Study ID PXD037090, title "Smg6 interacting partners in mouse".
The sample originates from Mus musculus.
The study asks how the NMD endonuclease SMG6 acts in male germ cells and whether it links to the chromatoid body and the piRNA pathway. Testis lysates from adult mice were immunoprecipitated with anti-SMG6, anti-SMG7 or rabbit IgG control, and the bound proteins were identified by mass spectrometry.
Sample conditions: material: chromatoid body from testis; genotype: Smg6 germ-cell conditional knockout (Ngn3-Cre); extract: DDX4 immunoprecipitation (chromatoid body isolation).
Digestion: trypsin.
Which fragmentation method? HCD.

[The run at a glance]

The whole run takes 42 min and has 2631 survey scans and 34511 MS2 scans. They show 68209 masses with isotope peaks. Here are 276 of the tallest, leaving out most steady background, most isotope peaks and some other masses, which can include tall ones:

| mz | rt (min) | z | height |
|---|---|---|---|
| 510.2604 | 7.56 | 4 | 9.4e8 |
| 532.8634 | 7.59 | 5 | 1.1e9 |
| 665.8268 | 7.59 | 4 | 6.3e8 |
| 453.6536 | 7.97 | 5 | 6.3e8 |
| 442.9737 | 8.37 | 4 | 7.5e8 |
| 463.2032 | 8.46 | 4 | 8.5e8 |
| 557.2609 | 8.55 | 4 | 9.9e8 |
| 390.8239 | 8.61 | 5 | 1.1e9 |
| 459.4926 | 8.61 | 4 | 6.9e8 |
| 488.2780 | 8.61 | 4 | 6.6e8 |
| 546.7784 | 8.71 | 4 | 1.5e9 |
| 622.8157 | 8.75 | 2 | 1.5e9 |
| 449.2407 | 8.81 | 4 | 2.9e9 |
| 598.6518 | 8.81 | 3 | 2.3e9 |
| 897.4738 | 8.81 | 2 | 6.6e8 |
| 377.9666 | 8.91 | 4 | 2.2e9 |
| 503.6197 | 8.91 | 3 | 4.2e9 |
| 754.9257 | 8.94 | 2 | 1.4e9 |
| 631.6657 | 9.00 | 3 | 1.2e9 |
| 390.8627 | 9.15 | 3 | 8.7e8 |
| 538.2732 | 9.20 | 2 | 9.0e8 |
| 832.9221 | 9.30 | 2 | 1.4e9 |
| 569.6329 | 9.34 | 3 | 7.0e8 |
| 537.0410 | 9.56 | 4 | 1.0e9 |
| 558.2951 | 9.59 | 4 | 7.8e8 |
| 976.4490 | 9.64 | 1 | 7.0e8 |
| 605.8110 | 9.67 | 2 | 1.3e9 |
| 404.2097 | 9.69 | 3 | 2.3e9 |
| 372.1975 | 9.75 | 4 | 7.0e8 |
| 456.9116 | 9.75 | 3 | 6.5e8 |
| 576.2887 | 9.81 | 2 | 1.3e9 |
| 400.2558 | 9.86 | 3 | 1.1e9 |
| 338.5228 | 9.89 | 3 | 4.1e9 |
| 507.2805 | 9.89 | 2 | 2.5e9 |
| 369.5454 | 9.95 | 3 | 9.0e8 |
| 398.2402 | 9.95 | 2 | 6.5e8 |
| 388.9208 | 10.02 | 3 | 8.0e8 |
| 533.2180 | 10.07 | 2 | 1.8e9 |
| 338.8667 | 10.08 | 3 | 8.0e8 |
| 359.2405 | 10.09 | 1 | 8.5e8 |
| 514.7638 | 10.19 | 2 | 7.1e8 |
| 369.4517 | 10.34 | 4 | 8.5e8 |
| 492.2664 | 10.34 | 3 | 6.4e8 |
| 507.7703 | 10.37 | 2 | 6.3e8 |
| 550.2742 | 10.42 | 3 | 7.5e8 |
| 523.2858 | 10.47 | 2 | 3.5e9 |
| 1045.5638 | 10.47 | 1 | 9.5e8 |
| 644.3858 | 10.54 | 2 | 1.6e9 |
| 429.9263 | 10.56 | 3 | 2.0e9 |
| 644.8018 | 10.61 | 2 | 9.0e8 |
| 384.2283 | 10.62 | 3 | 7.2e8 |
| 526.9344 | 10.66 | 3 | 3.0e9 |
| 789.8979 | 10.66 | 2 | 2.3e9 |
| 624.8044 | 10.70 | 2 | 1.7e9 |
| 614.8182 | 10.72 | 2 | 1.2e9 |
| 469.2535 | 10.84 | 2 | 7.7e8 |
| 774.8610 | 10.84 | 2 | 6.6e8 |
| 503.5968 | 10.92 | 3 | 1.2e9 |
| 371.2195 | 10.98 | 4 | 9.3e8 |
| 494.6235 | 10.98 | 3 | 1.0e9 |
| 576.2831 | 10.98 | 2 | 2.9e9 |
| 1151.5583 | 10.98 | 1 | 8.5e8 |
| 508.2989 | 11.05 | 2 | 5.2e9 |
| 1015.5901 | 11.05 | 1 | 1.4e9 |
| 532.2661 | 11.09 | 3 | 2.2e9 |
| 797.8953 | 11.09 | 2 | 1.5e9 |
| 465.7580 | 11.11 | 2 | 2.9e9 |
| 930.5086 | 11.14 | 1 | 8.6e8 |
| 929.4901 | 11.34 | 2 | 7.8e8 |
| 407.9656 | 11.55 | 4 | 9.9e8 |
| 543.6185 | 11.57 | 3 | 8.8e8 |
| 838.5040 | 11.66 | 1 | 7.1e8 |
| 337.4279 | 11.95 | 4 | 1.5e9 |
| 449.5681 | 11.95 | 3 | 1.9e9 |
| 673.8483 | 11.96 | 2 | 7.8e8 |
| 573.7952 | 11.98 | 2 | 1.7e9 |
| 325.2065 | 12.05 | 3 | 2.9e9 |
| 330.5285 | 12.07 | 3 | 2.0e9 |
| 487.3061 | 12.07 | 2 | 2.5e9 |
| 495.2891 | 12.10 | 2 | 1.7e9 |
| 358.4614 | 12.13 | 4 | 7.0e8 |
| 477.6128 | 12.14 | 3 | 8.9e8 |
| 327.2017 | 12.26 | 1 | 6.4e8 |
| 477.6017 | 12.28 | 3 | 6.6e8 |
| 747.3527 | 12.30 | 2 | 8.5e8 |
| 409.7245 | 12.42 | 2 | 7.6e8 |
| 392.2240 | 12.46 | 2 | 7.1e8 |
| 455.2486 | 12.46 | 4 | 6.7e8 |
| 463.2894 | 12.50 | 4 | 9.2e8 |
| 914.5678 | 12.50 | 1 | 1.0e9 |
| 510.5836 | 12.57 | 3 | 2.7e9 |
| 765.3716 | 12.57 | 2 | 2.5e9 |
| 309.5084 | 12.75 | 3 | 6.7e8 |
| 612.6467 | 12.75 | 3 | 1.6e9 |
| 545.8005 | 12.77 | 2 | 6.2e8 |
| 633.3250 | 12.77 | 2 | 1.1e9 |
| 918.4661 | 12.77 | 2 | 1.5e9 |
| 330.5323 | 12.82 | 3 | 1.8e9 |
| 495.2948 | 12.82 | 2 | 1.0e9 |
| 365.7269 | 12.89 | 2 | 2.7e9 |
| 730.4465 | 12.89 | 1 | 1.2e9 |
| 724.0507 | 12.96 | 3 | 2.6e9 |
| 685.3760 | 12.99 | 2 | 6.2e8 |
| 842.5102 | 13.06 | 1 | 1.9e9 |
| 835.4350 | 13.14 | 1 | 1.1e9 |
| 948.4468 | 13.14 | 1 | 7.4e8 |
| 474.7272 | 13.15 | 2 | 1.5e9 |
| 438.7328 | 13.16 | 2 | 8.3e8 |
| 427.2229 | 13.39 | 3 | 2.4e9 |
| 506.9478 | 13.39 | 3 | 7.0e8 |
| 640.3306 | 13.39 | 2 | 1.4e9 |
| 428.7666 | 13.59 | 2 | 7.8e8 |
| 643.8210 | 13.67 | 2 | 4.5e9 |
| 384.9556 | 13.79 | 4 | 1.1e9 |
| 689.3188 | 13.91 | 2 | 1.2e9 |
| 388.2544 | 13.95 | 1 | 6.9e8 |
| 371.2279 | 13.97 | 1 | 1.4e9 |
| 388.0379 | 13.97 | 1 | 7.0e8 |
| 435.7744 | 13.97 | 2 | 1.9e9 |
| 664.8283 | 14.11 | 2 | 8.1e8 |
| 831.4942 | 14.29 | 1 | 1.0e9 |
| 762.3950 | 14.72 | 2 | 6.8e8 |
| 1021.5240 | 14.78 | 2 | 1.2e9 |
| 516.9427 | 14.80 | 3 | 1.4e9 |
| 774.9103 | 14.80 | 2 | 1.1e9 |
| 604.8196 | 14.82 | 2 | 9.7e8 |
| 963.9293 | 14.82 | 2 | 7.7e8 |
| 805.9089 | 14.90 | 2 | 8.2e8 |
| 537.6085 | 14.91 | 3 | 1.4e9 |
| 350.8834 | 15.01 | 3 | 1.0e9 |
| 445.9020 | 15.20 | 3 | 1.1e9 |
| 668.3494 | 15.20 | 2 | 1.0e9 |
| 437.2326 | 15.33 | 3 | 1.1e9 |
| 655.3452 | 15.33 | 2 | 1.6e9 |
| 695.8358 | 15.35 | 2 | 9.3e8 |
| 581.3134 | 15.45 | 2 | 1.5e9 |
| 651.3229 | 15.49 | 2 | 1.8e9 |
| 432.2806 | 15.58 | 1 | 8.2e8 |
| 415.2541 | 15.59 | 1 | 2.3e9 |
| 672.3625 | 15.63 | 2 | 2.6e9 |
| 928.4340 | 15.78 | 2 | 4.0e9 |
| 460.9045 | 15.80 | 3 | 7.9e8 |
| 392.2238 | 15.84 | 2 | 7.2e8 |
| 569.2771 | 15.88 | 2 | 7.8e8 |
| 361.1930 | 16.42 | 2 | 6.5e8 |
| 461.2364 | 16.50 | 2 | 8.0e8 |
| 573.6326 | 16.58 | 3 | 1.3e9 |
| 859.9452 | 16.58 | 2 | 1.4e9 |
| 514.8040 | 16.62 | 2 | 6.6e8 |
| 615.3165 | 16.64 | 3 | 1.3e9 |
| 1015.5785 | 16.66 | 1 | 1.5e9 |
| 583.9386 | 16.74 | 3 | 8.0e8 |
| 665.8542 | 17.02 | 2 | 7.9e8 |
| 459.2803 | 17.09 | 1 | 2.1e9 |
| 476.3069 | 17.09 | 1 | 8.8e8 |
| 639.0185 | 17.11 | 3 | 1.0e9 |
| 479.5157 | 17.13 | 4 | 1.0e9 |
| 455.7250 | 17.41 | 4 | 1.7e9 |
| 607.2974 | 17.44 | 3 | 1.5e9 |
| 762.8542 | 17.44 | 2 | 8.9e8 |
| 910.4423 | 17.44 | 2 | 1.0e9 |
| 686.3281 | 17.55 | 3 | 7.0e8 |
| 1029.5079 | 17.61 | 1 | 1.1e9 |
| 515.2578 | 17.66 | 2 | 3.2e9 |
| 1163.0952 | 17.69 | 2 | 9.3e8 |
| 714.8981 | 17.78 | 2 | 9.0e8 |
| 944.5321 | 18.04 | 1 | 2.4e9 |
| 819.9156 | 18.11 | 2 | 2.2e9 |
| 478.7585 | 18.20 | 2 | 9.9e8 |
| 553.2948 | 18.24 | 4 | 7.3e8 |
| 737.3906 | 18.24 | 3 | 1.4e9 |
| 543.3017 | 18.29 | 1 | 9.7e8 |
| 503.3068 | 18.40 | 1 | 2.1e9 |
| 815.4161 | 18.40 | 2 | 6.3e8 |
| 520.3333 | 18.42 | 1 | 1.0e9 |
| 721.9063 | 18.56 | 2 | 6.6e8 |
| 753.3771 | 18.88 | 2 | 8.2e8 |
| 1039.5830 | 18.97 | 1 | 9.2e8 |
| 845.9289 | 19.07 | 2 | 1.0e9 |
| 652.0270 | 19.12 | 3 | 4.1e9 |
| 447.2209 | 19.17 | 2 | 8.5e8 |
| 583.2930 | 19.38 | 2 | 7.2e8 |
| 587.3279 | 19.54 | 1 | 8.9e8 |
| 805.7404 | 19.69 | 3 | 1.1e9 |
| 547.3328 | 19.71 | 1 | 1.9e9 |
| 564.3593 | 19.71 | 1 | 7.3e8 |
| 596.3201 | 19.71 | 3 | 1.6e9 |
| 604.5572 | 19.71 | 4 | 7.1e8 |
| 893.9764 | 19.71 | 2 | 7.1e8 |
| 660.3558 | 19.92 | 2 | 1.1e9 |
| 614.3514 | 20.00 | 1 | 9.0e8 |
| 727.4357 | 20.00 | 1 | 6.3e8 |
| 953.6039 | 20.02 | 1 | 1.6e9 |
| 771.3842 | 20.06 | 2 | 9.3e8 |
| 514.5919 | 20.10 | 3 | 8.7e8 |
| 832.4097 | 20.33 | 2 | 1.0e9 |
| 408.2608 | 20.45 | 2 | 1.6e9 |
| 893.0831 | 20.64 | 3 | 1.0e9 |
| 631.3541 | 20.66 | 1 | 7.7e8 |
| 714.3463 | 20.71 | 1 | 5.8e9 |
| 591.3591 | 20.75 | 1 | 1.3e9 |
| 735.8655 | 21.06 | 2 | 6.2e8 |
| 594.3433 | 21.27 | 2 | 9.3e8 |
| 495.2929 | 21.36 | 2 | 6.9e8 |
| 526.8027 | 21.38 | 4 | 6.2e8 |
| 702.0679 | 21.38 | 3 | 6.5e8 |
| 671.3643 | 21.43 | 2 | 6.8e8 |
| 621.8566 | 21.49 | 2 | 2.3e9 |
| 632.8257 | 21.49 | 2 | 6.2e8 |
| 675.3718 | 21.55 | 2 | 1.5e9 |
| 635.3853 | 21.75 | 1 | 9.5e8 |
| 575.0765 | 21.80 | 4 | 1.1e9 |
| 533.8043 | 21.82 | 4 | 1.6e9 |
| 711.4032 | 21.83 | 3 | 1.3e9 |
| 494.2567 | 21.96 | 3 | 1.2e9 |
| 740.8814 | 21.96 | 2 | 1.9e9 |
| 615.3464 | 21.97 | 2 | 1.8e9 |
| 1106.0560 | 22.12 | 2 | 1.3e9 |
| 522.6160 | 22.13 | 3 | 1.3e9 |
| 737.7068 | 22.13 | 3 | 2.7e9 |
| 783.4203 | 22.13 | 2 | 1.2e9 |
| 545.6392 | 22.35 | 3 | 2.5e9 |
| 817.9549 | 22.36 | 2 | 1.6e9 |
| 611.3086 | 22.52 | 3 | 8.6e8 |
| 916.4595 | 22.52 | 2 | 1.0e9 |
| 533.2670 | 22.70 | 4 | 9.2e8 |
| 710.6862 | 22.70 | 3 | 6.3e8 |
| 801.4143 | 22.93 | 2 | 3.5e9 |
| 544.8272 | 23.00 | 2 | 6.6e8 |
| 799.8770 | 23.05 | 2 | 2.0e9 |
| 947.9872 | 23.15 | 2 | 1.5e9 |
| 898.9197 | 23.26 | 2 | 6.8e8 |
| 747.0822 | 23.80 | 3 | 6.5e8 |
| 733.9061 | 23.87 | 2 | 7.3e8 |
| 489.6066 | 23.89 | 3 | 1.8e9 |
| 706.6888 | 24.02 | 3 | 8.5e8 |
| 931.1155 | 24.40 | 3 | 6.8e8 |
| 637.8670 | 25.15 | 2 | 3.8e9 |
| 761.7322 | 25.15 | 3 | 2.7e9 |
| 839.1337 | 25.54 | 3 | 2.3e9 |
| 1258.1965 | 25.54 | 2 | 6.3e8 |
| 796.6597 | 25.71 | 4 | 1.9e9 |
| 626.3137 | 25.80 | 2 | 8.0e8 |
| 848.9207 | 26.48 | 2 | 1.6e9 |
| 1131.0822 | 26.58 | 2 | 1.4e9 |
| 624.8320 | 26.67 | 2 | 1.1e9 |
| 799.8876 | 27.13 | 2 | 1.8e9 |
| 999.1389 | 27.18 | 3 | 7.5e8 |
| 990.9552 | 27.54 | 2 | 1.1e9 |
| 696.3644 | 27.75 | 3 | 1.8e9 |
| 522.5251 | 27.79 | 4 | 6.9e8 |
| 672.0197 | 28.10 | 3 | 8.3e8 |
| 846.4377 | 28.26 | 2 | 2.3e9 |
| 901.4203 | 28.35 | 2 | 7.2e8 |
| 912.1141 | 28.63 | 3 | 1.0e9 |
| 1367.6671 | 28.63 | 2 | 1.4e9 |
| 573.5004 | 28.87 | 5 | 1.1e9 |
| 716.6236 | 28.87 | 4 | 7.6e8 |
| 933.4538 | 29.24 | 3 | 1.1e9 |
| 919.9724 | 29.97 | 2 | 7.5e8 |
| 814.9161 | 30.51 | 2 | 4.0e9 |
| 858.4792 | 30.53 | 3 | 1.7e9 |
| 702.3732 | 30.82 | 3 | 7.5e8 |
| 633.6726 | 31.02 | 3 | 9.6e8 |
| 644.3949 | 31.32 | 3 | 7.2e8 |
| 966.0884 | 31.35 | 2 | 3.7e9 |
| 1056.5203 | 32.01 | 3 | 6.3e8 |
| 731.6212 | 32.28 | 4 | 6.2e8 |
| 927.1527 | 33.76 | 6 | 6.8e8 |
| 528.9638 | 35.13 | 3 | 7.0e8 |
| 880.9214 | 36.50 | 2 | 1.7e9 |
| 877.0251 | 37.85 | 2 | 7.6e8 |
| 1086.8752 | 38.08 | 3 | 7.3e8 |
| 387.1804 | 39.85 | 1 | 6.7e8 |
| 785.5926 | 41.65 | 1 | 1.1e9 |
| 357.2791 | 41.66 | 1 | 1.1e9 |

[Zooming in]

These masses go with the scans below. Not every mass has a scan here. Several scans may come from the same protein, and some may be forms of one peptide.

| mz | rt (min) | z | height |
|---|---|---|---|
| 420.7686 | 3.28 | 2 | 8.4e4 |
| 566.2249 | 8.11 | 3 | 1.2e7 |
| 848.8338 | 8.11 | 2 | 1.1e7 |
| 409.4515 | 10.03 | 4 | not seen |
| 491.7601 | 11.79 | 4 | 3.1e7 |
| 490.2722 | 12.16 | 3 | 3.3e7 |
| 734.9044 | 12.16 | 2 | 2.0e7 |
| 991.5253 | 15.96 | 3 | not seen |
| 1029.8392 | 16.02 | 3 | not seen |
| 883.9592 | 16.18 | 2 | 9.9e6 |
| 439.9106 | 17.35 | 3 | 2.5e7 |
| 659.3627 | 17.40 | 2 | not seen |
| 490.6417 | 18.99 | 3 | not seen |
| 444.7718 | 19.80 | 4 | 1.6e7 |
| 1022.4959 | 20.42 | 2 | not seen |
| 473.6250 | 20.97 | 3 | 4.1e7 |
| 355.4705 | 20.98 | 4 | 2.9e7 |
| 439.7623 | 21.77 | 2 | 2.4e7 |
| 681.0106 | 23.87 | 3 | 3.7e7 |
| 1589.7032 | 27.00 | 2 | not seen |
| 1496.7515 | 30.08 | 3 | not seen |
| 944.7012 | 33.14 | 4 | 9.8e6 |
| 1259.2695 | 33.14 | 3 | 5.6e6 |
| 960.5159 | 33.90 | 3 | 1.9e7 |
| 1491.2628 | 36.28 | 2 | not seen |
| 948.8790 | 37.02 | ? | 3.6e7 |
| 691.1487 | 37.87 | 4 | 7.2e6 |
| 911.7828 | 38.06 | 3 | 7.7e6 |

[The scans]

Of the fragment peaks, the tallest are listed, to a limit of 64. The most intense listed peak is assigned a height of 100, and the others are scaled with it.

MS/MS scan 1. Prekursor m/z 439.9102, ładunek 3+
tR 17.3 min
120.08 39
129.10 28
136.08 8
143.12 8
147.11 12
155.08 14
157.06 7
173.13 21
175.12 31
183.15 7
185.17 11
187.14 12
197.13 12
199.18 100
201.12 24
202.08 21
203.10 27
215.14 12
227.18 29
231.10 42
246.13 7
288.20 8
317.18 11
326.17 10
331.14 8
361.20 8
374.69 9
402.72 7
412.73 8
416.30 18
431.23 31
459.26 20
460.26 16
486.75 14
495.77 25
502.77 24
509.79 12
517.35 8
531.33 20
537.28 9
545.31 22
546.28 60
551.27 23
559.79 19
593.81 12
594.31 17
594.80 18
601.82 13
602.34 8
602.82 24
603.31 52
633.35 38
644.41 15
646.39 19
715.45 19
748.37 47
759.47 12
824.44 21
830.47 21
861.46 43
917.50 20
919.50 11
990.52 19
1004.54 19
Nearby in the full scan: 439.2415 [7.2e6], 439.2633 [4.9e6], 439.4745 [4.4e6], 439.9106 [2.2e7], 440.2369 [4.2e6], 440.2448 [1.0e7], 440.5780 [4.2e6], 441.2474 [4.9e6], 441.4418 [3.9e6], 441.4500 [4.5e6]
Assignment: ILTELDGSKWR
How sure: 0.99
Other candidates: -
From: Sperm-associated antigen 1 (Spag1, Q80ZX8)
Annotation: 175.12 y1 +R, 361.20 y2 +W, 633.35 y5 +GSK, 317.18 y5^2, 748.37 y6 +D, 374.69 y6^2, 861.46 y7 +L, 431.23 y7^2, 546.28 y9^2 +TE, 602.82 y10^2 +L, 227.18 b2 +IL, 486.75 y8-18^2, 537.28 y9-18^2, 593.81 y10-18^2, 594.31 y10-17^2, 199.18 a2

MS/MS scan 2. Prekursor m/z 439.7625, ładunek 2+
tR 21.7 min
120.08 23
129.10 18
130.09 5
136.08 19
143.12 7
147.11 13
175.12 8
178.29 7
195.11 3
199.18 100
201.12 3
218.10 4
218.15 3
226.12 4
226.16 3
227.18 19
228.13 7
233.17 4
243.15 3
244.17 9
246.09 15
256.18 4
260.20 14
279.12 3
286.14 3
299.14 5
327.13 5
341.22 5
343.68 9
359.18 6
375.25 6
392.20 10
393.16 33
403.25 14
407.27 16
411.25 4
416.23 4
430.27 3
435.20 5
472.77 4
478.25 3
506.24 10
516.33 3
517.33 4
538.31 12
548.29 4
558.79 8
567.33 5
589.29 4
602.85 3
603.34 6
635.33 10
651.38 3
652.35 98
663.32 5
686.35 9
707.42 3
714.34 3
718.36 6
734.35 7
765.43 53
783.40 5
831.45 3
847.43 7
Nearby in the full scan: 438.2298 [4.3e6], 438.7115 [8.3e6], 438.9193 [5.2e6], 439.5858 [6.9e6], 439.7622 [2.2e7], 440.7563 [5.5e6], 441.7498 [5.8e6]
Assignment: IINMFLK
How sure: 0.99
Other candidates: -
From: Dynein axonemal assembly factor 5 (Dnaaf5, B9EJR8)
Annotation: 147.11 y1 +K, 260.20 y2 +L, 407.27 y3 +F, 538.31 y4 +M, 652.35 y5 +N, 765.43 y6 +I, 227.18 b2 +II, 341.22 b3 +N, 129.10 y1-18, 130.09 y1-17, 635.33 y5-17, 199.18 a2, 218.10 NM-28 internal, 228.13 IN internal, 246.09 NM internal, 279.12 MF internal, 359.18 INM internal, 392.20 MFL internal, 393.16 NMF internal, 120.08 F immonium
Apparently also in the isolation window: RVFITDDFHDMMPK [z=4] - 244.17 y2, 256.18 b2, 403.25 b3, 506.24 y4, 516.33 b4, 847.43 b7

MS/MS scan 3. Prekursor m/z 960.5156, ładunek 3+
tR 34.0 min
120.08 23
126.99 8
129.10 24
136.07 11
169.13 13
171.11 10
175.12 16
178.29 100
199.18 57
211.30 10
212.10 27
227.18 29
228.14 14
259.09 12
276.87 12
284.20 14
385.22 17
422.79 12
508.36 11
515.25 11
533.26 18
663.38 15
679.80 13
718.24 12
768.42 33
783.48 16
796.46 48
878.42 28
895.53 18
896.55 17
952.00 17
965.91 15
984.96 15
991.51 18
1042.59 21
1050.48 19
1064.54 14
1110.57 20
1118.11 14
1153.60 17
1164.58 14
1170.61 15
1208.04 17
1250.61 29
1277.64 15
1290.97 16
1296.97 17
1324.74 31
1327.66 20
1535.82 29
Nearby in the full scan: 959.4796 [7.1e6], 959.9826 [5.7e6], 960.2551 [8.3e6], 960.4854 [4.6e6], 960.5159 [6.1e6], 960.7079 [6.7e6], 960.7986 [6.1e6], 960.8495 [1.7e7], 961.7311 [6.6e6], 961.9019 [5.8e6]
Assignment: IIGFGSALLEEVDPNPANFVGAGIIHTK
How sure: 0.90
Other candidates: -
From: AP-2 complex subunit alpha-2 (Ap2a2, P17427)
Annotation: 385.22 y3 +HTK, 796.46 y8, 895.53 y9 +V, 1042.59 y10 +F, 1324.74 y13 +PAN, 1535.82 y15 +PN, 768.42 y15^2, 227.18 b2 +II, 284.20 b3 +G, 129.10 y1-18, 199.18 a2, 228.14 VGA internal, 120.08 F immonium

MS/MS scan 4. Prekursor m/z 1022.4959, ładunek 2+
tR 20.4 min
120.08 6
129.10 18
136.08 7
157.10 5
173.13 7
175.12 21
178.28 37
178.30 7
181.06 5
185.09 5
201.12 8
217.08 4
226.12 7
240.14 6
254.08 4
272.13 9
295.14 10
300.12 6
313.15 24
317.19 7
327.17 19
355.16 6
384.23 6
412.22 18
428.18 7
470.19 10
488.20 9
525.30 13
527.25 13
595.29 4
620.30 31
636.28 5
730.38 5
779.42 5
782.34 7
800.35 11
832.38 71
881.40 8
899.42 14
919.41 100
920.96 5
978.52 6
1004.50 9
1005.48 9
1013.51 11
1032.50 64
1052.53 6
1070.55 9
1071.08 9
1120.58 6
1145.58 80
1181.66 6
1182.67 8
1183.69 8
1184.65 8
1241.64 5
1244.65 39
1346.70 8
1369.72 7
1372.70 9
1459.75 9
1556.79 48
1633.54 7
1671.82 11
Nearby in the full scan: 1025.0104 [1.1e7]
Assignment: ESGVDPSQVLLSPDSSEAAR
How sure: 0.99
Other candidates: -
From: Sperm-associated antigen 1 (Spag1, Q80ZX8)
Annotation: 175.12 y1 +R, 317.19 y3 +AA, 620.30 y6 +SSE, 832.38 y8 +PD, 919.41 y9 +S, 1032.50 y10 +L, 1145.58 y11 +L, 1244.65 y12 +V, 1372.70 y13 +Q, 1459.75 y14 +S, 730.38 y14^2, 1556.79 y15 +P, 1671.82 y16 +D, 217.08 b2 +ES, 488.20 b5 +GVD, 800.35 b8 +PSQ, 899.42 b9 +V, 355.16 b4-18, 470.19 b5-18, 782.34 b8-18, 881.40 b9-18, 129.10 GV-28 internal, 157.10 GV internal, 173.13 LS-28 internal, 185.09 PS internal, 201.12 LS internal, 272.13 GVD internal, 295.14 PSQ-18 internal, 300.12 DPS internal, 313.15 PSQ internal, 412.22 PSQV internal, 428.18 DPSQ internal, 525.30 PSQVL internal

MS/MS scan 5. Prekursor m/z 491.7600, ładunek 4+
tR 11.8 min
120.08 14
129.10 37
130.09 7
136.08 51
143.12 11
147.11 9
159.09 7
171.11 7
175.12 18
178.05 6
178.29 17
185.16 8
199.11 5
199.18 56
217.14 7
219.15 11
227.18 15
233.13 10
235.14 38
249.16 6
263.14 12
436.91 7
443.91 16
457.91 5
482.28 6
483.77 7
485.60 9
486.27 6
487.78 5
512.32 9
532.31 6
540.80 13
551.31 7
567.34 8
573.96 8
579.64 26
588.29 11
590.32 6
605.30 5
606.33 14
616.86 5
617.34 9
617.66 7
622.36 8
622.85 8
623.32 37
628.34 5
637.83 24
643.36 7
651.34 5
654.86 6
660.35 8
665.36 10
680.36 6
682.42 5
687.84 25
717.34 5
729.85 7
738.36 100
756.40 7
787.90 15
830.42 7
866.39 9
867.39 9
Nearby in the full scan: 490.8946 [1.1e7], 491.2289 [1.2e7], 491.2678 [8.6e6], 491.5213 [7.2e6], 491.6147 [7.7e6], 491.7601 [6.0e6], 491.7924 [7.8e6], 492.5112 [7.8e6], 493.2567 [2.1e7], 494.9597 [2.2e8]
Assignment: LIYVTEGSMNKRPYHR
How sure: 0.90
Other candidates: -
From: spermatogenesis associated Glutamate (E)-rich protein 4B (Speer4b, Q9D9F7)
Annotation: 175.12 y1 +R, 623.32 y10^2, 687.84 y11^2 +E, 738.36 y12^2 +T, 787.90 y13^2 +V, 227.18 b2 +LI, 729.85 y12-17^2, 199.18 a2, 136.08 Y immonium

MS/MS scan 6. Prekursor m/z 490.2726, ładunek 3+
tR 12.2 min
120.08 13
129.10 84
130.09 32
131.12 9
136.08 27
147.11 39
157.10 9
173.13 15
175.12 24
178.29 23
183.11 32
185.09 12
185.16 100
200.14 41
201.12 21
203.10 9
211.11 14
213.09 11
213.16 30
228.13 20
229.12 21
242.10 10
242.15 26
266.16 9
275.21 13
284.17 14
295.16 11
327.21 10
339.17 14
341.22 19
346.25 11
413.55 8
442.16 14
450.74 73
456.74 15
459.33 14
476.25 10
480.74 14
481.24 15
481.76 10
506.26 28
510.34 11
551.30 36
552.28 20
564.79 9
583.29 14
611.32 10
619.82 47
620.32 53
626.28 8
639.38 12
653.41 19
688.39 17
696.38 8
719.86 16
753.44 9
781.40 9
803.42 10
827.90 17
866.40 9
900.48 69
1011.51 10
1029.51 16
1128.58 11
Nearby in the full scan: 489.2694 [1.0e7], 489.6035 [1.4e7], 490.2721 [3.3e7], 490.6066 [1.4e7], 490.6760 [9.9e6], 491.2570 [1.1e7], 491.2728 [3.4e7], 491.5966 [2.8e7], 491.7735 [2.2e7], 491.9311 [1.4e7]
Assignment: VLQVEPDNDLAKK
How sure: 0.99
Other candidates: -
From: Sperm-associated antigen 1 (Spag1, Q80ZX8)
Annotation: 147.11 y1 +K, 275.21 y2 +K, 346.25 y3 +A, 459.33 y4 +L, 688.39 y6 +ND, 803.42 y7 +D, 900.48 y8 +P, 450.74 y8^2, 1029.51 y9 +E, 1128.58 y10 +V, 564.79 y10^2, 213.16 b2 +VL, 341.22 b3 +Q, 781.40 b7, 129.10 y1-18, 130.09 y1-17, 1011.51 y9-18, 506.26 y9-18^2, 619.82 y11-18^2, 620.32 y11-17^2, 185.16 a2, 185.09 PD-28 internal, 200.14 AK internal, 201.12 VE-28 internal, 211.11 VE-18 internal, 213.09 PD internal, 228.13 QV internal, 229.12 VE internal, 242.15 LQ internal, 442.16 PDND internal

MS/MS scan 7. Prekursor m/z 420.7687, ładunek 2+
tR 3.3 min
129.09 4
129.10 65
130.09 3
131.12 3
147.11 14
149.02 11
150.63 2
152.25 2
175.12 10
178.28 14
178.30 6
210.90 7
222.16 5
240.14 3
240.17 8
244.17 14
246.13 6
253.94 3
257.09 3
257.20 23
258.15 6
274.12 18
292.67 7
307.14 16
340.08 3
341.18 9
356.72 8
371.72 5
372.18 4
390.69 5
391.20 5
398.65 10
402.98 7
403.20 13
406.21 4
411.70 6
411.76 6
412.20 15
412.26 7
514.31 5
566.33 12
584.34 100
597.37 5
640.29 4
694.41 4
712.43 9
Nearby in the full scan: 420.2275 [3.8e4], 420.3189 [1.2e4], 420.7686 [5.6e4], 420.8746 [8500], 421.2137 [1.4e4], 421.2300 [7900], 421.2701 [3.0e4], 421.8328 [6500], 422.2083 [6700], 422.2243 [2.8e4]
Assignment: KKPAATPK
How sure: 0.60
Other candidates: -
From: Histone H1.0 (H1-0, P10922), if the peptide is right
Annotation: 147.11 y1 +K, 244.17 y2 +P, 584.34 y6, 292.67 y6^2, 712.43 y7 +K, 356.72 y7^2, 257.20 b2 +KK, 597.37 b6, 129.10 y1-18, 130.09 y1-17, 566.33 y6-18, 240.17 b2-17, 411.76 p-18^2, 412.26 p-17^2, 240.14 PAA internal, 341.18 PAAT internal

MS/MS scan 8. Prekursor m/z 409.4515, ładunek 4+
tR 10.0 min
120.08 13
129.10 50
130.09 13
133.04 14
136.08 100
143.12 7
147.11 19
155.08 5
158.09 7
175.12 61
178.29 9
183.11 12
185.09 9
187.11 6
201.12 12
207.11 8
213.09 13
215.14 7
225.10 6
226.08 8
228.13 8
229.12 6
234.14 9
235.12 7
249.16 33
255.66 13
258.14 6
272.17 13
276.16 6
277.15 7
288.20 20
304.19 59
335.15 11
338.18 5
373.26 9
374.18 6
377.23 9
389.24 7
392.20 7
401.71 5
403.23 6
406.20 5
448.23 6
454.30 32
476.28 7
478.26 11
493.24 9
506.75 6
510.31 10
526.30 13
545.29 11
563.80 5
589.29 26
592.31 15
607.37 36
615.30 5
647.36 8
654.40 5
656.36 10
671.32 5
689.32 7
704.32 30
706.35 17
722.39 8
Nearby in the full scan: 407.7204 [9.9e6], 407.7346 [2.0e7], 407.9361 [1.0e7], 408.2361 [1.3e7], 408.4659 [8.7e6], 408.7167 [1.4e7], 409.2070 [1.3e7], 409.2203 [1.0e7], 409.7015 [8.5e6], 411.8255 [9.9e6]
Assignment: YIENC(cam)SDVKHLEK
How sure: 0.99
Other candidates: -
From: Sperm-associated antigen 1 (Spag1, Q80ZX8)
Annotation: 147.11 y1 +K, 276.16 y2 +E, 389.24 y3 +L, 526.30 y4 +H, 654.40 y5 +K, 377.23 y6^2 +V, 478.26 y8^2 +SD, 615.30 y10^2 +NC(cam), 277.15 b2 +YI, 406.20 b3 +E, 129.10 y1-18, 130.09 y1-17, 258.14 y2-18, 671.32 b11-18^2, 249.16 a2, 133.04 C(cam) immonium, 136.08 Y immonium

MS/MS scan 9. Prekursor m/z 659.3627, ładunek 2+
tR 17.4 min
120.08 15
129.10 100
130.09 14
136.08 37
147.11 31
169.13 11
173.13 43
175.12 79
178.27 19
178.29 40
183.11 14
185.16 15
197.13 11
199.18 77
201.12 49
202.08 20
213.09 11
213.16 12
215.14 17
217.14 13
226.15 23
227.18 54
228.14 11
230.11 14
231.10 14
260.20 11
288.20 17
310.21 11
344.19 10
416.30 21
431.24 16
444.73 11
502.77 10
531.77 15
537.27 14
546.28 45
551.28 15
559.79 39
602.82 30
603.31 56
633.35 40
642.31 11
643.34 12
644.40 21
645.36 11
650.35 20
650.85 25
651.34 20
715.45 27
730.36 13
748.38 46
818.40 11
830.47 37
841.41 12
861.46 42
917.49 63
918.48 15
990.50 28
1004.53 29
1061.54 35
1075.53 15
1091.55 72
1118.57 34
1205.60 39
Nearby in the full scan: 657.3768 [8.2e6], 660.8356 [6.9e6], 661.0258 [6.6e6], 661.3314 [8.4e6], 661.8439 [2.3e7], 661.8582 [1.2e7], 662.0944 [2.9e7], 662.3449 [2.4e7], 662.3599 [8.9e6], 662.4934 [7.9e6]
The same neutral mass as scan 1, in a different charge state and at about the same time. Shared peaks include that scan's b2, y1, y5, y6, y7, y7^2, y9^2 and y10^2.
Assignment: ILTELDGSKWR
How sure: 0.99
Other candidates: -
From: Sperm-associated antigen 1 (Spag1, Q80ZX8)
Annotation: 175.12 y1 +R, 633.35 y5, 748.38 y6 +D, 861.46 y7 +L, 431.24 y7^2, 990.50 y8 +E, 1091.55 y9 +T, 546.28 y9^2, 602.82 y10^2 +L, 227.18 b2 +IL, 730.36 y6-18, 537.27 y9-18^2, 310.21 b3-18, 199.18 a2, 650.35 p-18^2, 650.85 p-17^2

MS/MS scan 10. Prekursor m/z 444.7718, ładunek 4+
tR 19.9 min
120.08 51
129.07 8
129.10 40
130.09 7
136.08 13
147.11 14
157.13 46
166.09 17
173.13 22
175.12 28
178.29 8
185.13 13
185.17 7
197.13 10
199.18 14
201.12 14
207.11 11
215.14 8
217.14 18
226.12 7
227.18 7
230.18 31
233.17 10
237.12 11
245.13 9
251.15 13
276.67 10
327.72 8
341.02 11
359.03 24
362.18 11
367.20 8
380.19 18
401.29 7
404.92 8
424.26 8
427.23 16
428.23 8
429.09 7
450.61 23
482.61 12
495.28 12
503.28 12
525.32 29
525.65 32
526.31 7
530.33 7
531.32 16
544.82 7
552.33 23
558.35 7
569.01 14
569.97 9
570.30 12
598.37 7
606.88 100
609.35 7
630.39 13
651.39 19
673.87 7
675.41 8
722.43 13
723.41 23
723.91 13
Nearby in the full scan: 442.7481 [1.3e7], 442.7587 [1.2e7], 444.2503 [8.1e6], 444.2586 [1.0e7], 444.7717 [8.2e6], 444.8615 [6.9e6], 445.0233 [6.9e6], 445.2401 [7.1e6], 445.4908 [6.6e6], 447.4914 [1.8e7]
Assignment: ALELHPFSVKPLLRR
How sure: 0.99
Other candidates: -
From: Sperm-associated antigen 1 (Spag1, Q80ZX8)
Annotation: 175.12 y1 +R, 327.72 y5^2, 558.35 y9^2, 606.88 y10^2 +P, 404.92 y10^3, 675.41 y11^2 +H, 450.61 y11^3, 531.32 y13^3 +EL, 569.01 y14^3 +L, 185.13 b2 +AL, 598.37 y10-17^2, 157.13 a2, 362.18 ELH-18 internal, 380.19 ELH internal, 120.08 F immonium

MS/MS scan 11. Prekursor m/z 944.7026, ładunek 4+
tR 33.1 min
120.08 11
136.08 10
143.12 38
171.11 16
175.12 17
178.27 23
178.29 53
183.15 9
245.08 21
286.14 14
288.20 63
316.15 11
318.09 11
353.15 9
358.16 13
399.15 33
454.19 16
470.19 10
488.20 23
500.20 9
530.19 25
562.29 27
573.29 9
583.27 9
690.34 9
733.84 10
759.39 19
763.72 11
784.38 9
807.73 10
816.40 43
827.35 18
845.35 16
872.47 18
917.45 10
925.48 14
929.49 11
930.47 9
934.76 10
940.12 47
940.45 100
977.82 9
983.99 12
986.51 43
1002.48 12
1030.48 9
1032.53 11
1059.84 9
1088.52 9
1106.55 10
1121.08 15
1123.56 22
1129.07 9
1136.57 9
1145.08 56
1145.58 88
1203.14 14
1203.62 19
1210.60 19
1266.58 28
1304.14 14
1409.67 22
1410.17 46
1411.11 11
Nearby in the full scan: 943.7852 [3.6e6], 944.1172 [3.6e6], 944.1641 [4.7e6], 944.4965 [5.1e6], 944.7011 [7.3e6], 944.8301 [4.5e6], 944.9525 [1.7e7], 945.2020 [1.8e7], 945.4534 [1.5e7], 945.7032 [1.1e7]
Assignment: GIDDSLDEIPDGEMPQVDHLVFMVHGIGPVC(cam)DLR
How sure: 0.90
Other candidates: -
From: SEC23-interacting protein (Sec23ip, Q6NZC7)
Annotation: 175.12 y1 +R, 288.20 y2 +L, 759.39 y6, 816.40 y7 +G, 929.49 y8 +I, 986.51 y9 +G, 1123.56 y10 +H, 562.29 y10^2, 925.48 y16^2, 1032.53 y18^2 +VD, 1145.08 y20^2 +PQ, 763.72 y20^3, 1210.60 y21^2 +M, 1409.67 y25^2, 940.12 y25^3, 977.82 y26^3 +I, 171.11 b2 +GI, 286.14 b3 +D, 488.20 b5 +DS, 845.35 b8 +LDE, 1106.55 y10-17, 1136.57 y20-17^2, 470.19 b5-18, 583.27 b6-18, 827.35 b8-18, 143.12 a2, 940.45 p-17^4, 245.08 DE internal, 316.15 DSL internal, 318.09 DDS internal, 358.16 LDE internal, 399.15 PDGE internal, 530.19 PDGEM internal, 120.08 F immonium, 1145.58 y20^2+i, 1410.17 y25^2+i

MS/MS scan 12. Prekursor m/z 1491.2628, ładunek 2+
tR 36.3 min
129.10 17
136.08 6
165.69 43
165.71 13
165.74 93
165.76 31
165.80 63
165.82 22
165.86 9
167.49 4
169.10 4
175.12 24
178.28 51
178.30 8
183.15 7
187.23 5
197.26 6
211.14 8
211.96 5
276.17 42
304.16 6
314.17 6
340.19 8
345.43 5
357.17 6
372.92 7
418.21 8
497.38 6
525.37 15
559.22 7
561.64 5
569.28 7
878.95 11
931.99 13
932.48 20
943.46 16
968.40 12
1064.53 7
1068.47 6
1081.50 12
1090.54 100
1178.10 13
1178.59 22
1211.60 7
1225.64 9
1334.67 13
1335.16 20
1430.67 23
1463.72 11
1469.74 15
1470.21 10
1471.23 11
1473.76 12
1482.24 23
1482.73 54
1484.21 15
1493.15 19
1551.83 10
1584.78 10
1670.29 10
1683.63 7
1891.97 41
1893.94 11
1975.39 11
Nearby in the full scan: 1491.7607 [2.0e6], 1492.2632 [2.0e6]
Assignment: ALEALEQVLEEAVRPGADSAAFQGPWAR
How sure: 0.90
Other candidates: -
From: Dynein axonemal assembly factor 5 (Dnaaf5, B9EJR8)
Annotation: 175.12 y1 +R, 1090.54 y10, 1430.67 y14, 878.95 y17^2 +AVR, 943.46 y18^2 +E, 1064.53 y20^2 +LE, 1178.10 y22^2 +QV, 1334.67 y25^2 +ALE, 314.17 b3 +ALE, 1225.64 b11, 1551.83 b14 +AVR, 1891.97 b18, 569.28 y5-17, 1482.24 p-18^2, 1482.73 p-17^2, 418.21 AAFQ internal

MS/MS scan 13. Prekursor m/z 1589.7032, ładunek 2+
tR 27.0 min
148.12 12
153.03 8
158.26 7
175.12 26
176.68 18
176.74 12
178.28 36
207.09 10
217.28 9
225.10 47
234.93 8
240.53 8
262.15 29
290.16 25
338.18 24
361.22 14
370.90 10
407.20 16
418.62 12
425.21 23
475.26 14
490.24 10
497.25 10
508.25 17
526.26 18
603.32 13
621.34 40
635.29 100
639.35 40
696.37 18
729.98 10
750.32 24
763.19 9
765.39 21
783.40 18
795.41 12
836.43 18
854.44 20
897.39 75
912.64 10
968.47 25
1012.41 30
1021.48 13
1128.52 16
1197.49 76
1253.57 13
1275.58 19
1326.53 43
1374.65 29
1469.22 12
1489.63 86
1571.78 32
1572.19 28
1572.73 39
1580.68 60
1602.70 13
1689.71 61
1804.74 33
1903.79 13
Assignment: HSLSTLGSANC(cam)FVDSLYEGQDFDC(cam)NVSR
How sure: 0.99
Other candidates: -
From: Heat shock 70 kDa protein 14 (Hspa14, Q99M31)
Annotation: 175.12 y1 +R, 262.15 y2 +S, 361.22 y3 +V, 475.26 y4 +N, 635.29 y5 +C(cam), 750.32 y6 +D, 897.39 y7 +F, 1012.41 y8 +D, 1197.49 y10 +GQ, 1326.53 y11 +E, 1602.70 y13 +LY, 1689.71 y14 +S, 1804.74 y15 +D, 1903.79 y16 +V, 225.10 b2 +HS, 338.18 b3 +L, 425.21 b4 +S, 526.26 b5 +T, 639.35 b6 +L, 696.37 b7 +G, 783.40 b8 +S, 854.44 b9 +A, 968.47 b10 +N, 1128.52 b11 +C(cam), 1275.58 b12 +F, 1374.65 b13 +V, 207.09 b2-18, 407.20 b4-18, 508.25 b5-18, 621.34 b6-18, 765.39 b8-18, 836.43 b9-18, 1580.68 p-18^2

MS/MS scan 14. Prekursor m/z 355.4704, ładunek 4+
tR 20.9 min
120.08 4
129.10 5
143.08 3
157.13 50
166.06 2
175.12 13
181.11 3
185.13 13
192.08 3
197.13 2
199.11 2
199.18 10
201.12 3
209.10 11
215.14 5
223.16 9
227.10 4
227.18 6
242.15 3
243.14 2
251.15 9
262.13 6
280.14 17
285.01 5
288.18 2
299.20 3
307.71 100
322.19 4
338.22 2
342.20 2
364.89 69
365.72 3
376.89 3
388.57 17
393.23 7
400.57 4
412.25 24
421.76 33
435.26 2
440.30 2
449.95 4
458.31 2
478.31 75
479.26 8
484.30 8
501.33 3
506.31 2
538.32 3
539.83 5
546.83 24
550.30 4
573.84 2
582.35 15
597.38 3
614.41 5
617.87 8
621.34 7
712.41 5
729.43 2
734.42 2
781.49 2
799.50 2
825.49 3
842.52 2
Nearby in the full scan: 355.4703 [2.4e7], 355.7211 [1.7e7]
Assignment: ALAAHLLDLGLRR
How sure: 0.99
Other candidates: -
From: Dynein axonemal assembly factor 5 (Dnaaf5, B9EJR8)
Annotation: 175.12 y1 +R, 501.33 y4 +GLR, 614.41 y5 +L, 307.71 y5^2, 729.43 y6 +D, 842.52 y7 +L, 421.76 y7^2, 478.31 y8^2 +L, 546.83 y9^2 +H, 364.89 y9^3, 582.35 y10^2 +A, 388.57 y10^3, 617.87 y11^2 +A, 412.25 y11^3, 449.95 y12^3 +L, 185.13 b2 +AL, 484.30 y4-17, 597.38 y5-17, 299.20 y5-17^2, 712.41 y6-17, 825.49 y7-17, 538.32 y9-17^2, 573.84 y10-17^2, 157.13 a2, 143.08 AA internal, 181.11 AH-28 internal, 199.18 LL-28 internal, 209.10 AH internal, 223.16 HL-28 internal, 227.18 LL internal, 251.15 HL internal, 280.14 AAH internal, 322.19 AHL internal, 342.20 LLD internal, 393.23 LAAH internal, 440.30 LGLR internal, 479.26 HLLD internal

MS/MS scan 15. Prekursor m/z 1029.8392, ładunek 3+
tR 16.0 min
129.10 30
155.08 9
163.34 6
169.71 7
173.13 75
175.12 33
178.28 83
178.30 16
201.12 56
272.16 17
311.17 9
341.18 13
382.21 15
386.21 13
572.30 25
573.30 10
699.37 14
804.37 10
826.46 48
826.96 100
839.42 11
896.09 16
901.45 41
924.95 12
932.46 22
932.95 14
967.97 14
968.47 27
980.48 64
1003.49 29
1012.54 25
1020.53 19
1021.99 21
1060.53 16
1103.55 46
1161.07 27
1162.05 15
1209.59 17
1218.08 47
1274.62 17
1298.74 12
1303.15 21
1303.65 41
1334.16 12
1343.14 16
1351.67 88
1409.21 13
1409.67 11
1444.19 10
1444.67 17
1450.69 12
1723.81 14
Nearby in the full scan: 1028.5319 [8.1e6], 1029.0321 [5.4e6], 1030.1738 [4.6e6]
Assignment: SIANPGLNDSLAAGSLRPSNGDSPSHPYHR
How sure: 0.90
Other candidates: -
From: STE20-related kinase adapter protein alpha (Strada, Q3UUJ4)
Annotation: 175.12 y1 +R, 572.30 y4 +PYH, 980.48 y8, 932.46 y17^2, 967.97 y18^2 +A, 1003.49 y19^2 +A, 1103.55 y21^2 +SL, 1161.07 y22^2 +D, 1218.08 y23^2 +N, 1274.62 y24^2 +L, 1303.15 y25^2 +G, 1351.67 y26^2 +P, 1444.19 y28^2 +AN, 201.12 b2 +SI, 272.16 b3 +A, 386.21 b4 +N, 1209.59 y23-17^2, 1343.14 y26-17^2, 173.13 a2, 155.08 PG internal, 382.21 NPGL internal, 968.47 y18^2+i, 1303.65 y25^2+i

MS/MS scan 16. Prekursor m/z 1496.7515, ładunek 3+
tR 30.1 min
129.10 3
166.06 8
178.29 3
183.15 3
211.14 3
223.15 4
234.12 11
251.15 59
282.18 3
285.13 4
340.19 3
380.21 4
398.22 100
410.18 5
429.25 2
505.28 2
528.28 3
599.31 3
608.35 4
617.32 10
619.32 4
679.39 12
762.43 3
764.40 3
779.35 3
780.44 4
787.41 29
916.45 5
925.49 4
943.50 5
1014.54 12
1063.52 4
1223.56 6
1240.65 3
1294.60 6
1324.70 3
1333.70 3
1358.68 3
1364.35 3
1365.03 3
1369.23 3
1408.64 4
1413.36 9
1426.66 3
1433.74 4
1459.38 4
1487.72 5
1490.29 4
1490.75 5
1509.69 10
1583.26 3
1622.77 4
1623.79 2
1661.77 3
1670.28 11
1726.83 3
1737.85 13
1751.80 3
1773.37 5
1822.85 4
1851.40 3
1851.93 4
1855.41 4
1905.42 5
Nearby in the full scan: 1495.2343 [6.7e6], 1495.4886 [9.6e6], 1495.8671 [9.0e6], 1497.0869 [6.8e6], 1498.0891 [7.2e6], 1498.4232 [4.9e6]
Assignment: IHFPLATYAPVISAEKAYHEQLSVAEITNAC(cam)FEPANQMVK
How sure: 0.99
Other candidates: -
From: Tubulin alpha-1A chain (Tuba1a, P68369) (or a close relative)
Annotation: 505.28 y4, 619.32 y5 +N, 787.41 y7 +PA, 916.45 y8 +E, 1063.52 y9 +F, 1223.56 y10 +C(cam), 1294.60 y11 +A, 1408.64 y12 +N, 1509.69 y13 +T, 1622.77 y14 +I, 1751.80 y15 +E, 1822.85 y16 +A, 1583.26 y28^2, 1737.85 y31^2 +PVI, 1773.37 y32^2 +A, 1905.42 y34^2 +TY, 1364.35 y37^3 +PLA, 1413.36 y38^3 +F, 251.15 b2 +IH, 398.22 b3 +F, 608.35 b5 +PL, 679.39 b6 +A, 780.44 b7 +T, 943.50 b8 +Y, 1014.54 b9 +A, 1240.65 b22^2, 1333.70 b24^2 +SV, 1369.23 b25^2 +A, 1433.74 b26^2 +E, 1490.29 b27^2 +I, 1851.40 b33^2, 129.10 y1-18, 380.21 b3-18, 762.43 b7-18, 925.49 b8-18, 1324.70 b24-18^2, 223.15 a2, 1490.75 p-18^3, 183.15 PL-28 internal, 211.14 PL internal, 282.18 PLA internal, 285.13 HF internal, 429.25 FPLA internal

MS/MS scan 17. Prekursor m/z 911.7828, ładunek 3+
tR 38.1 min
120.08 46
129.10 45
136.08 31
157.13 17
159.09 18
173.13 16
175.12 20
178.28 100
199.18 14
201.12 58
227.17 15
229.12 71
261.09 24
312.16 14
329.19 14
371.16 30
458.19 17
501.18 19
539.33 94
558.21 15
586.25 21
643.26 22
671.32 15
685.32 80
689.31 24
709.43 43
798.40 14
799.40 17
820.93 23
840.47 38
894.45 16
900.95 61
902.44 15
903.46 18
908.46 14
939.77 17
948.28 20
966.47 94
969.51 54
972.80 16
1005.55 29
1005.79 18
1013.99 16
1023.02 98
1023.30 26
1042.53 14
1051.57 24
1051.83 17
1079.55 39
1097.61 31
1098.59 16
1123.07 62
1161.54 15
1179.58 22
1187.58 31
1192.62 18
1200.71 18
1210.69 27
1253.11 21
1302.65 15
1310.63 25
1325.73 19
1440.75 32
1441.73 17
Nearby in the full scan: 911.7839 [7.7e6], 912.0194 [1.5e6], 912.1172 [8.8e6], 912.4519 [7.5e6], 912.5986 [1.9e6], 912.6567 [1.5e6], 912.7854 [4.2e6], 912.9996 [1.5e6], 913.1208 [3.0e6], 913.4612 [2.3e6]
Assignment: IDMESLLMC(cam)TVDDLKEMGIPLGPR
How sure: 0.99
Other candidates: -
From: SEC23-interacting protein (Sec23ip, Q6NZC7)
Annotation: 175.12 y1 +R, 329.19 y3 +GP, 539.33 y5 +PL, 709.43 y7 +GI, 840.47 y8 +M, 969.51 y9 +E, 1097.61 y10 +K, 1210.69 y11 +L, 1325.73 y12 +D, 1440.75 y13 +D, 820.93 y15^2 +TV, 900.95 y16^2 +C(cam), 966.47 y17^2 +M, 1023.02 y18^2 +L, 1079.55 y19^2 +L, 1123.07 y20^2 +S, 1187.58 y21^2 +E, 1253.11 y22^2 +M, 1310.63 y23^2 +D, 229.12 b2 +ID, 689.31 b6, 1013.99 y18-18^2, 558.21 b5-18, 671.32 b6-18, 201.12 a2, 199.18 LL-28 internal, 227.17 LL internal, 261.09 ME internal

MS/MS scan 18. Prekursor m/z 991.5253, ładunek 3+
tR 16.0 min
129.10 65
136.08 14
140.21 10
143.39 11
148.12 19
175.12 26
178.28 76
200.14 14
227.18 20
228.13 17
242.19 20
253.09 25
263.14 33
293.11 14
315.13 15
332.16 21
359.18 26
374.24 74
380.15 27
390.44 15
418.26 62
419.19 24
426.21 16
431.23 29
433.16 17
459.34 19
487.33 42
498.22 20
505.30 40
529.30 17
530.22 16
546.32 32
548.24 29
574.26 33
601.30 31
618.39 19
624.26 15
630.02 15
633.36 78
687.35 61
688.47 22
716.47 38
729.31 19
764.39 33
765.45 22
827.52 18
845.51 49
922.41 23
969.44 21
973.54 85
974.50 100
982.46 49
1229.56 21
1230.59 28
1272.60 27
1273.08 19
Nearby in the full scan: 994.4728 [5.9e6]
Assignment: LLFIFLLGHDIDFGHMEAVNLLSSNR as its M+1 isotope
How sure: 0.55
Other candidates: -
From: AP-2 complex subunit alpha-2 (Ap2a2, P17427), if the peptide is right
Annotation: 175.12 y1 +R, 973.54 y9, 227.18 b2 +LL, 374.24 b3 +F, 487.33 b4 +I

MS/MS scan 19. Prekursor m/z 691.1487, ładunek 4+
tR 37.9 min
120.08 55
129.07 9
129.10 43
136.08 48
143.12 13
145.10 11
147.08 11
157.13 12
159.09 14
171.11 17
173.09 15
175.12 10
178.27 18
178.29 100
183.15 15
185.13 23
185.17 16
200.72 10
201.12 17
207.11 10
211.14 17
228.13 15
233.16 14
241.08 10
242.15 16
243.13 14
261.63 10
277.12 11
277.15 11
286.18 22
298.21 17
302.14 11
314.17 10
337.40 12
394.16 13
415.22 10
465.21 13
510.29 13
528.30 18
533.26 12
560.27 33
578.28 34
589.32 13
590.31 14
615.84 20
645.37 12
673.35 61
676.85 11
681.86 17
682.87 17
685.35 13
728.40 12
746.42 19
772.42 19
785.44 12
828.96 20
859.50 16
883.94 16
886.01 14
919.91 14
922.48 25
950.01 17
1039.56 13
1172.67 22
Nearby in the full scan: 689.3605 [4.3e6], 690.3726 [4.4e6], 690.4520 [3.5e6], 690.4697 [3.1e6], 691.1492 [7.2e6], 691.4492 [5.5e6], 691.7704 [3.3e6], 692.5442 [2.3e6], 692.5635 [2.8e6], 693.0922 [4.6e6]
Assignment: LALVQLLHLAVDLGGAALAPHLDDAVR
How sure: 0.90
Other candidates: -
From: Dynein axonemal assembly factor 5 (Dnaaf5, B9EJR8)
Annotation: 175.12 y1 +R, 922.48 y8, 589.32 y11^2 +ALA, 681.86 y14^2 +GGA, 746.42 y22^3, 185.13 b2 +LA, 298.21 b3 +L, 615.84 y12-18^2, 673.35 y14-17^2, 157.13 a2

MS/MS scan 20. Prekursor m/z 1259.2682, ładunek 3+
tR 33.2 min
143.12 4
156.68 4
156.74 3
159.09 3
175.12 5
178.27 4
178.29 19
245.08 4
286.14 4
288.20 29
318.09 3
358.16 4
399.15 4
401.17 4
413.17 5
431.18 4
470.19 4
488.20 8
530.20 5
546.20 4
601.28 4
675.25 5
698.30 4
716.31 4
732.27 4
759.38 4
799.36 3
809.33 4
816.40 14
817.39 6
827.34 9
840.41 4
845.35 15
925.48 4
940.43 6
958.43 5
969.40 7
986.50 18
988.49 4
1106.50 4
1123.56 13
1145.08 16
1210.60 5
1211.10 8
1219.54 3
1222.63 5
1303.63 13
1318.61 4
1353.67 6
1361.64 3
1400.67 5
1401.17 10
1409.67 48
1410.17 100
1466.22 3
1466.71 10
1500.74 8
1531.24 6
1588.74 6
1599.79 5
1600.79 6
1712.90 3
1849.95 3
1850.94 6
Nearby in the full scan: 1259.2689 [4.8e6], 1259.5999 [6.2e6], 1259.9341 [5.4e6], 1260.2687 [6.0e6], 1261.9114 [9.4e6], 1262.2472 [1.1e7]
Same neutral mass as scan 11, in a different charge state and at about the same time. Recurring here: that scan's y6, y7, y9, y10, y16^2, y20^2, y21^2 and y25^2.
Assignment: GIDDSLDEIPDGEMPQVDHLVFMVHGIGPVC(cam)DLR
How sure: 0.99
Other candidates: -
From: SEC23-interacting protein (Sec23ip, Q6NZC7)
Annotation: 175.12 y1 +R, 288.20 y2 +L, 759.38 y6, 816.40 y7 +G, 986.50 y9 +GI, 1123.56 y10 +H, 1222.63 y11 +V, 1353.67 y12 +M, 1500.74 y13 +F, 1599.79 y14 +V, 1712.90 y15 +L, 1849.95 y16 +H, 925.48 y16^2, 1145.08 y20^2, 1210.60 y21^2 +M, 1303.63 y23^2 +GE, 1409.67 y25^2 +PD, 1466.22 y26^2 +I, 286.14 b3 +GID, 401.17 b4 +D, 488.20 b5 +S, 601.28 b6 +L, 716.31 b7 +D, 845.35 b8 +E, 958.43 b9 +I, 1400.67 y25-18^2, 1401.17 y25-17^2, 470.19 b5-18, 698.30 b7-18, 827.34 b8-18, 940.43 b9-18, 1318.61 b24-17^2, 143.12 a2, 245.08 DE internal, 318.09 DDS internal, 358.16 LDE internal, 399.15 PDGE internal, 431.18 IDDS internal, 1211.10 y21^2+i, 1410.17 y25^2+i, 1466.71 y26^2+i, 1600.79 y14+i

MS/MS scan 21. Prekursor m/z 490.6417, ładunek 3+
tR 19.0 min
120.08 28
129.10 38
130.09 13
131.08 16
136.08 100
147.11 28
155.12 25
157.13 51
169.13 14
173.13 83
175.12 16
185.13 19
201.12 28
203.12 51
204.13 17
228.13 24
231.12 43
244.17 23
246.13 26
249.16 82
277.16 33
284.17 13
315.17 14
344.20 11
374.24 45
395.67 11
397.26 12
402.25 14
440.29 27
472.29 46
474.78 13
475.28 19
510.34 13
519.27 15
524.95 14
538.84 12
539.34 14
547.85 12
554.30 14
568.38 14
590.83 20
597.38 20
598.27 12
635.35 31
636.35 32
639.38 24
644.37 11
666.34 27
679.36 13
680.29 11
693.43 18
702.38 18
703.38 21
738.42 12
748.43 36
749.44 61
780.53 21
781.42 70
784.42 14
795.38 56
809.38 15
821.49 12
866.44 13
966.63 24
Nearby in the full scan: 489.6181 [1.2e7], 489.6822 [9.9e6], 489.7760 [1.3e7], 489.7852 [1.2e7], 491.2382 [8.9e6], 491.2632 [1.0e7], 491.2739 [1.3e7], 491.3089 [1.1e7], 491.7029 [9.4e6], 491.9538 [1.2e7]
Assignment: YLVQSVLVKPPVK
How sure: 0.99
Other candidates: -
From: Dynein axonemal heavy chain 12 (Dnah12, Q3V0Q1)
Annotation: 147.11 y1 +K, 440.29 y4 +PPV, 568.38 y5 +K, 780.53 y7 +LV, 966.63 y9 +SV, 547.85 y10^2 +Q, 597.38 y11^2 +V, 277.16 b2 +YL, 129.10 y1-18, 130.09 y1-17, 538.84 y10-18^2, 539.34 y10-17^2, 249.16 a2, 315.17 VQS internal, 136.08 Y immonium
Apparently also in the isolation window: VMLYPSRI [z=2] - 231.12 b2, 344.20 b3, 472.29 y4, 635.35 y5, 748.43 y6

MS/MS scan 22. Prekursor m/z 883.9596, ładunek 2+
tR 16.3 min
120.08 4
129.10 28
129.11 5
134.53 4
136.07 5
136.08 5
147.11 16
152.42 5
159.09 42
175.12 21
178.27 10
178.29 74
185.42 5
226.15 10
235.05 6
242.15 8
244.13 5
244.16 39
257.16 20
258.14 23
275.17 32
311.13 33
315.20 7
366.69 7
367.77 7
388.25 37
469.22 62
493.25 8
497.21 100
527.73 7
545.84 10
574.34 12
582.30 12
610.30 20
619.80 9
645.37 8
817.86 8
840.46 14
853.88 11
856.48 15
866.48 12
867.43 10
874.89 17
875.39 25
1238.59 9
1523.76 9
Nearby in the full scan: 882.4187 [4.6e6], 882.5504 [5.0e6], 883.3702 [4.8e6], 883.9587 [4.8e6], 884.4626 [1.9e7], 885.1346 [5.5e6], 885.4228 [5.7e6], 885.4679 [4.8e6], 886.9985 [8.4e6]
Assignment: KDEEAC(cam)AHLLAITAPK
How sure: 0.90
Other candidates: -
From: Sperm-associated antigen 1 (Spag1, Q80ZX8)
Annotation: 147.11 y1 +K, 244.16 y2 +P, 315.20 y3 +A, 244.13 b2 +KD, 527.73 b9^2, 1238.59 b11 +LA, 619.80 b11^2, 1523.76 b14 +ITA, 129.10 y1-18, 226.15 y2-18

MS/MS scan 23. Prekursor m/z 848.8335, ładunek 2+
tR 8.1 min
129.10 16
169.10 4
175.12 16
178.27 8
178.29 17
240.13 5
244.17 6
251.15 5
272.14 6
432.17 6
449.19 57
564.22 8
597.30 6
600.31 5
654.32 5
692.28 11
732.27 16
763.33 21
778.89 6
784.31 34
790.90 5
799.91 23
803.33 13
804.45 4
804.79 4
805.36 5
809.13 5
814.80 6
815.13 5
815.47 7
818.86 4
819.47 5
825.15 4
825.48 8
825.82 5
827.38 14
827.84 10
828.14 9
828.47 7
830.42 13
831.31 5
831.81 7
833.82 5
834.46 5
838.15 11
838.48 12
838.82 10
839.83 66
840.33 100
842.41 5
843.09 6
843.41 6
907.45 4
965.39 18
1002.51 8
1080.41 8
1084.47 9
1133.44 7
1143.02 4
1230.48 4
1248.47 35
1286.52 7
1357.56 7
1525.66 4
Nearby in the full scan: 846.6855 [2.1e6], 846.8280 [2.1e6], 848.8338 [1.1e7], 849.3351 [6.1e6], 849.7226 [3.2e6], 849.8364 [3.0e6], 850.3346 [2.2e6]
Assignment: EGNC(cam)RDC(cam)IQDC(cam)NR
How sure: 0.99
Other candidates: -
From: Sperm-associated antigen 1 (Spag1, Q80ZX8)
Annotation: 175.12 y1 +R, 449.19 y3 +C(cam)N, 564.22 y4 +D, 692.28 y5 +Q, 805.36 y6 +I, 965.39 y7 +C(cam), 1080.41 y8 +D, 784.31 y12^2, 732.27 b6, 1133.44 b9 +C(cam)IQ, 1248.47 b10 +D, 272.14 y2-17, 432.17 y3-17, 839.83 p-18^2, 840.33 p-18^2+i

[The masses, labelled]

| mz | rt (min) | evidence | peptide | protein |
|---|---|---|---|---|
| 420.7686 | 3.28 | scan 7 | KKPAATPK (uncertain) | H1-0, if the peptide is right |
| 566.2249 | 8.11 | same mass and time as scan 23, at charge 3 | EGNC(cam)RDC(cam)IQDC(cam)NR | Spag1 |
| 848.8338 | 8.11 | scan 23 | EGNC(cam)RDC(cam)IQDC(cam)NR | Spag1 |
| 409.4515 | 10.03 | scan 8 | YIENC(cam)SDVKHLEK | Spag1 |
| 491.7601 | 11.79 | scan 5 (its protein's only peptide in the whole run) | LIYVTEGSMNKRPYHR | Speer4b (rests on one peptide) |
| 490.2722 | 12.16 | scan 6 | VLQVEPDNDLAKK | Spag1 |
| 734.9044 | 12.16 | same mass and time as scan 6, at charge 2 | VLQVEPDNDLAKK | Spag1 |
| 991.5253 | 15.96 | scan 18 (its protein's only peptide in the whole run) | LLFIFLLGHDIDFGHMEAVNLLSSNR as its M+1 isotope (uncertain) | Ap2a2, if the peptide is right (rests on one peptide) |
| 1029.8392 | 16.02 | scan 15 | SIANPGLNDSLAAGSLRPSNGDSPSHPYHR | Strada |
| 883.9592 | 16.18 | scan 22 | KDEEAC(cam)AHLLAITAPK | Spag1 |
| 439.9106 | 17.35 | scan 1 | ILTELDGSKWR | Spag1 |
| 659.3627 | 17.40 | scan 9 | ILTELDGSKWR | Spag1 |
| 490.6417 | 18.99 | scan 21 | YLVQSVLVKPPVK | Dnah12 |
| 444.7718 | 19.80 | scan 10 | ALELHPFSVKPLLRR | Spag1 |
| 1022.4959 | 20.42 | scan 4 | ESGVDPSQVLLSPDSSEAAR | Spag1 |
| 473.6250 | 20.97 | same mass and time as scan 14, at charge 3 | ALAAHLLDLGLRR | Dnaaf5 |
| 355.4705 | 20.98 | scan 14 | ALAAHLLDLGLRR | Dnaaf5 |
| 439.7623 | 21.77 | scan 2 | IINMFLK | Dnaaf5 |
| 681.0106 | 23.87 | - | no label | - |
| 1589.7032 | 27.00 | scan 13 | HSLSTLGSANC(cam)FVDSLYEGQDFDC(cam)NVSR | Hspa14 |
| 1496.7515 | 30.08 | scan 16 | IHFPLATYAPVISAEKAYHEQLSVAEITNAC(cam)FEPANQMVK | Tuba1a (or a close relative) |
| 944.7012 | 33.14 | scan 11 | GIDDSLDEIPDGEMPQVDHLVFMVHGIGPVC(cam)DLR | Sec23ip |
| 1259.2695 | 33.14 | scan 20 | GIDDSLDEIPDGEMPQVDHLVFMVHGIGPVC(cam)DLR | Sec23ip |
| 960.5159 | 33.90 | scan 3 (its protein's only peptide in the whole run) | IIGFGSALLEEVDPNPANFVGAGIIHTK | Ap2a2 (rests on one peptide) |
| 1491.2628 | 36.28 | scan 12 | ALEALEQVLEEAVRPGADSAAFQGPWAR | Dnaaf5 |
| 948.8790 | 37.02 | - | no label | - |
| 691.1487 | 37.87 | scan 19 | LALVQLLHLAVDLGGAALAPHLDDAVR | Dnaaf5 |
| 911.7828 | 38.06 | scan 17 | IDMESLLMC(cam)TVDDLKEMGIPLGPR | Sec23ip |

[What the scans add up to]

- Scans 1, 4, 6, 8, 9, 10, 22 and 23: 7 peptides of Sperm-associated antigen 1 (Spag1, Q80ZX8). These scans cover residues 31-43, 306-318, 485-512, 552-562, 692-711 and 795-810 of its 901 residues.
- Scans 2, 12, 14 and 19: 4 peptides of Dynein axonemal assembly factor 5 (Dnaaf5, B9EJR8). These scans cover residues 46-73, 92-104, 141-167 and 722-728 of its 853 residues.
- Scans 11, 17 and 20: 2 peptides of SEC23-interacting protein (Sec23ip, Q6NZC7). These scans cover residues 423-456 and 666-689 of its 998 residues.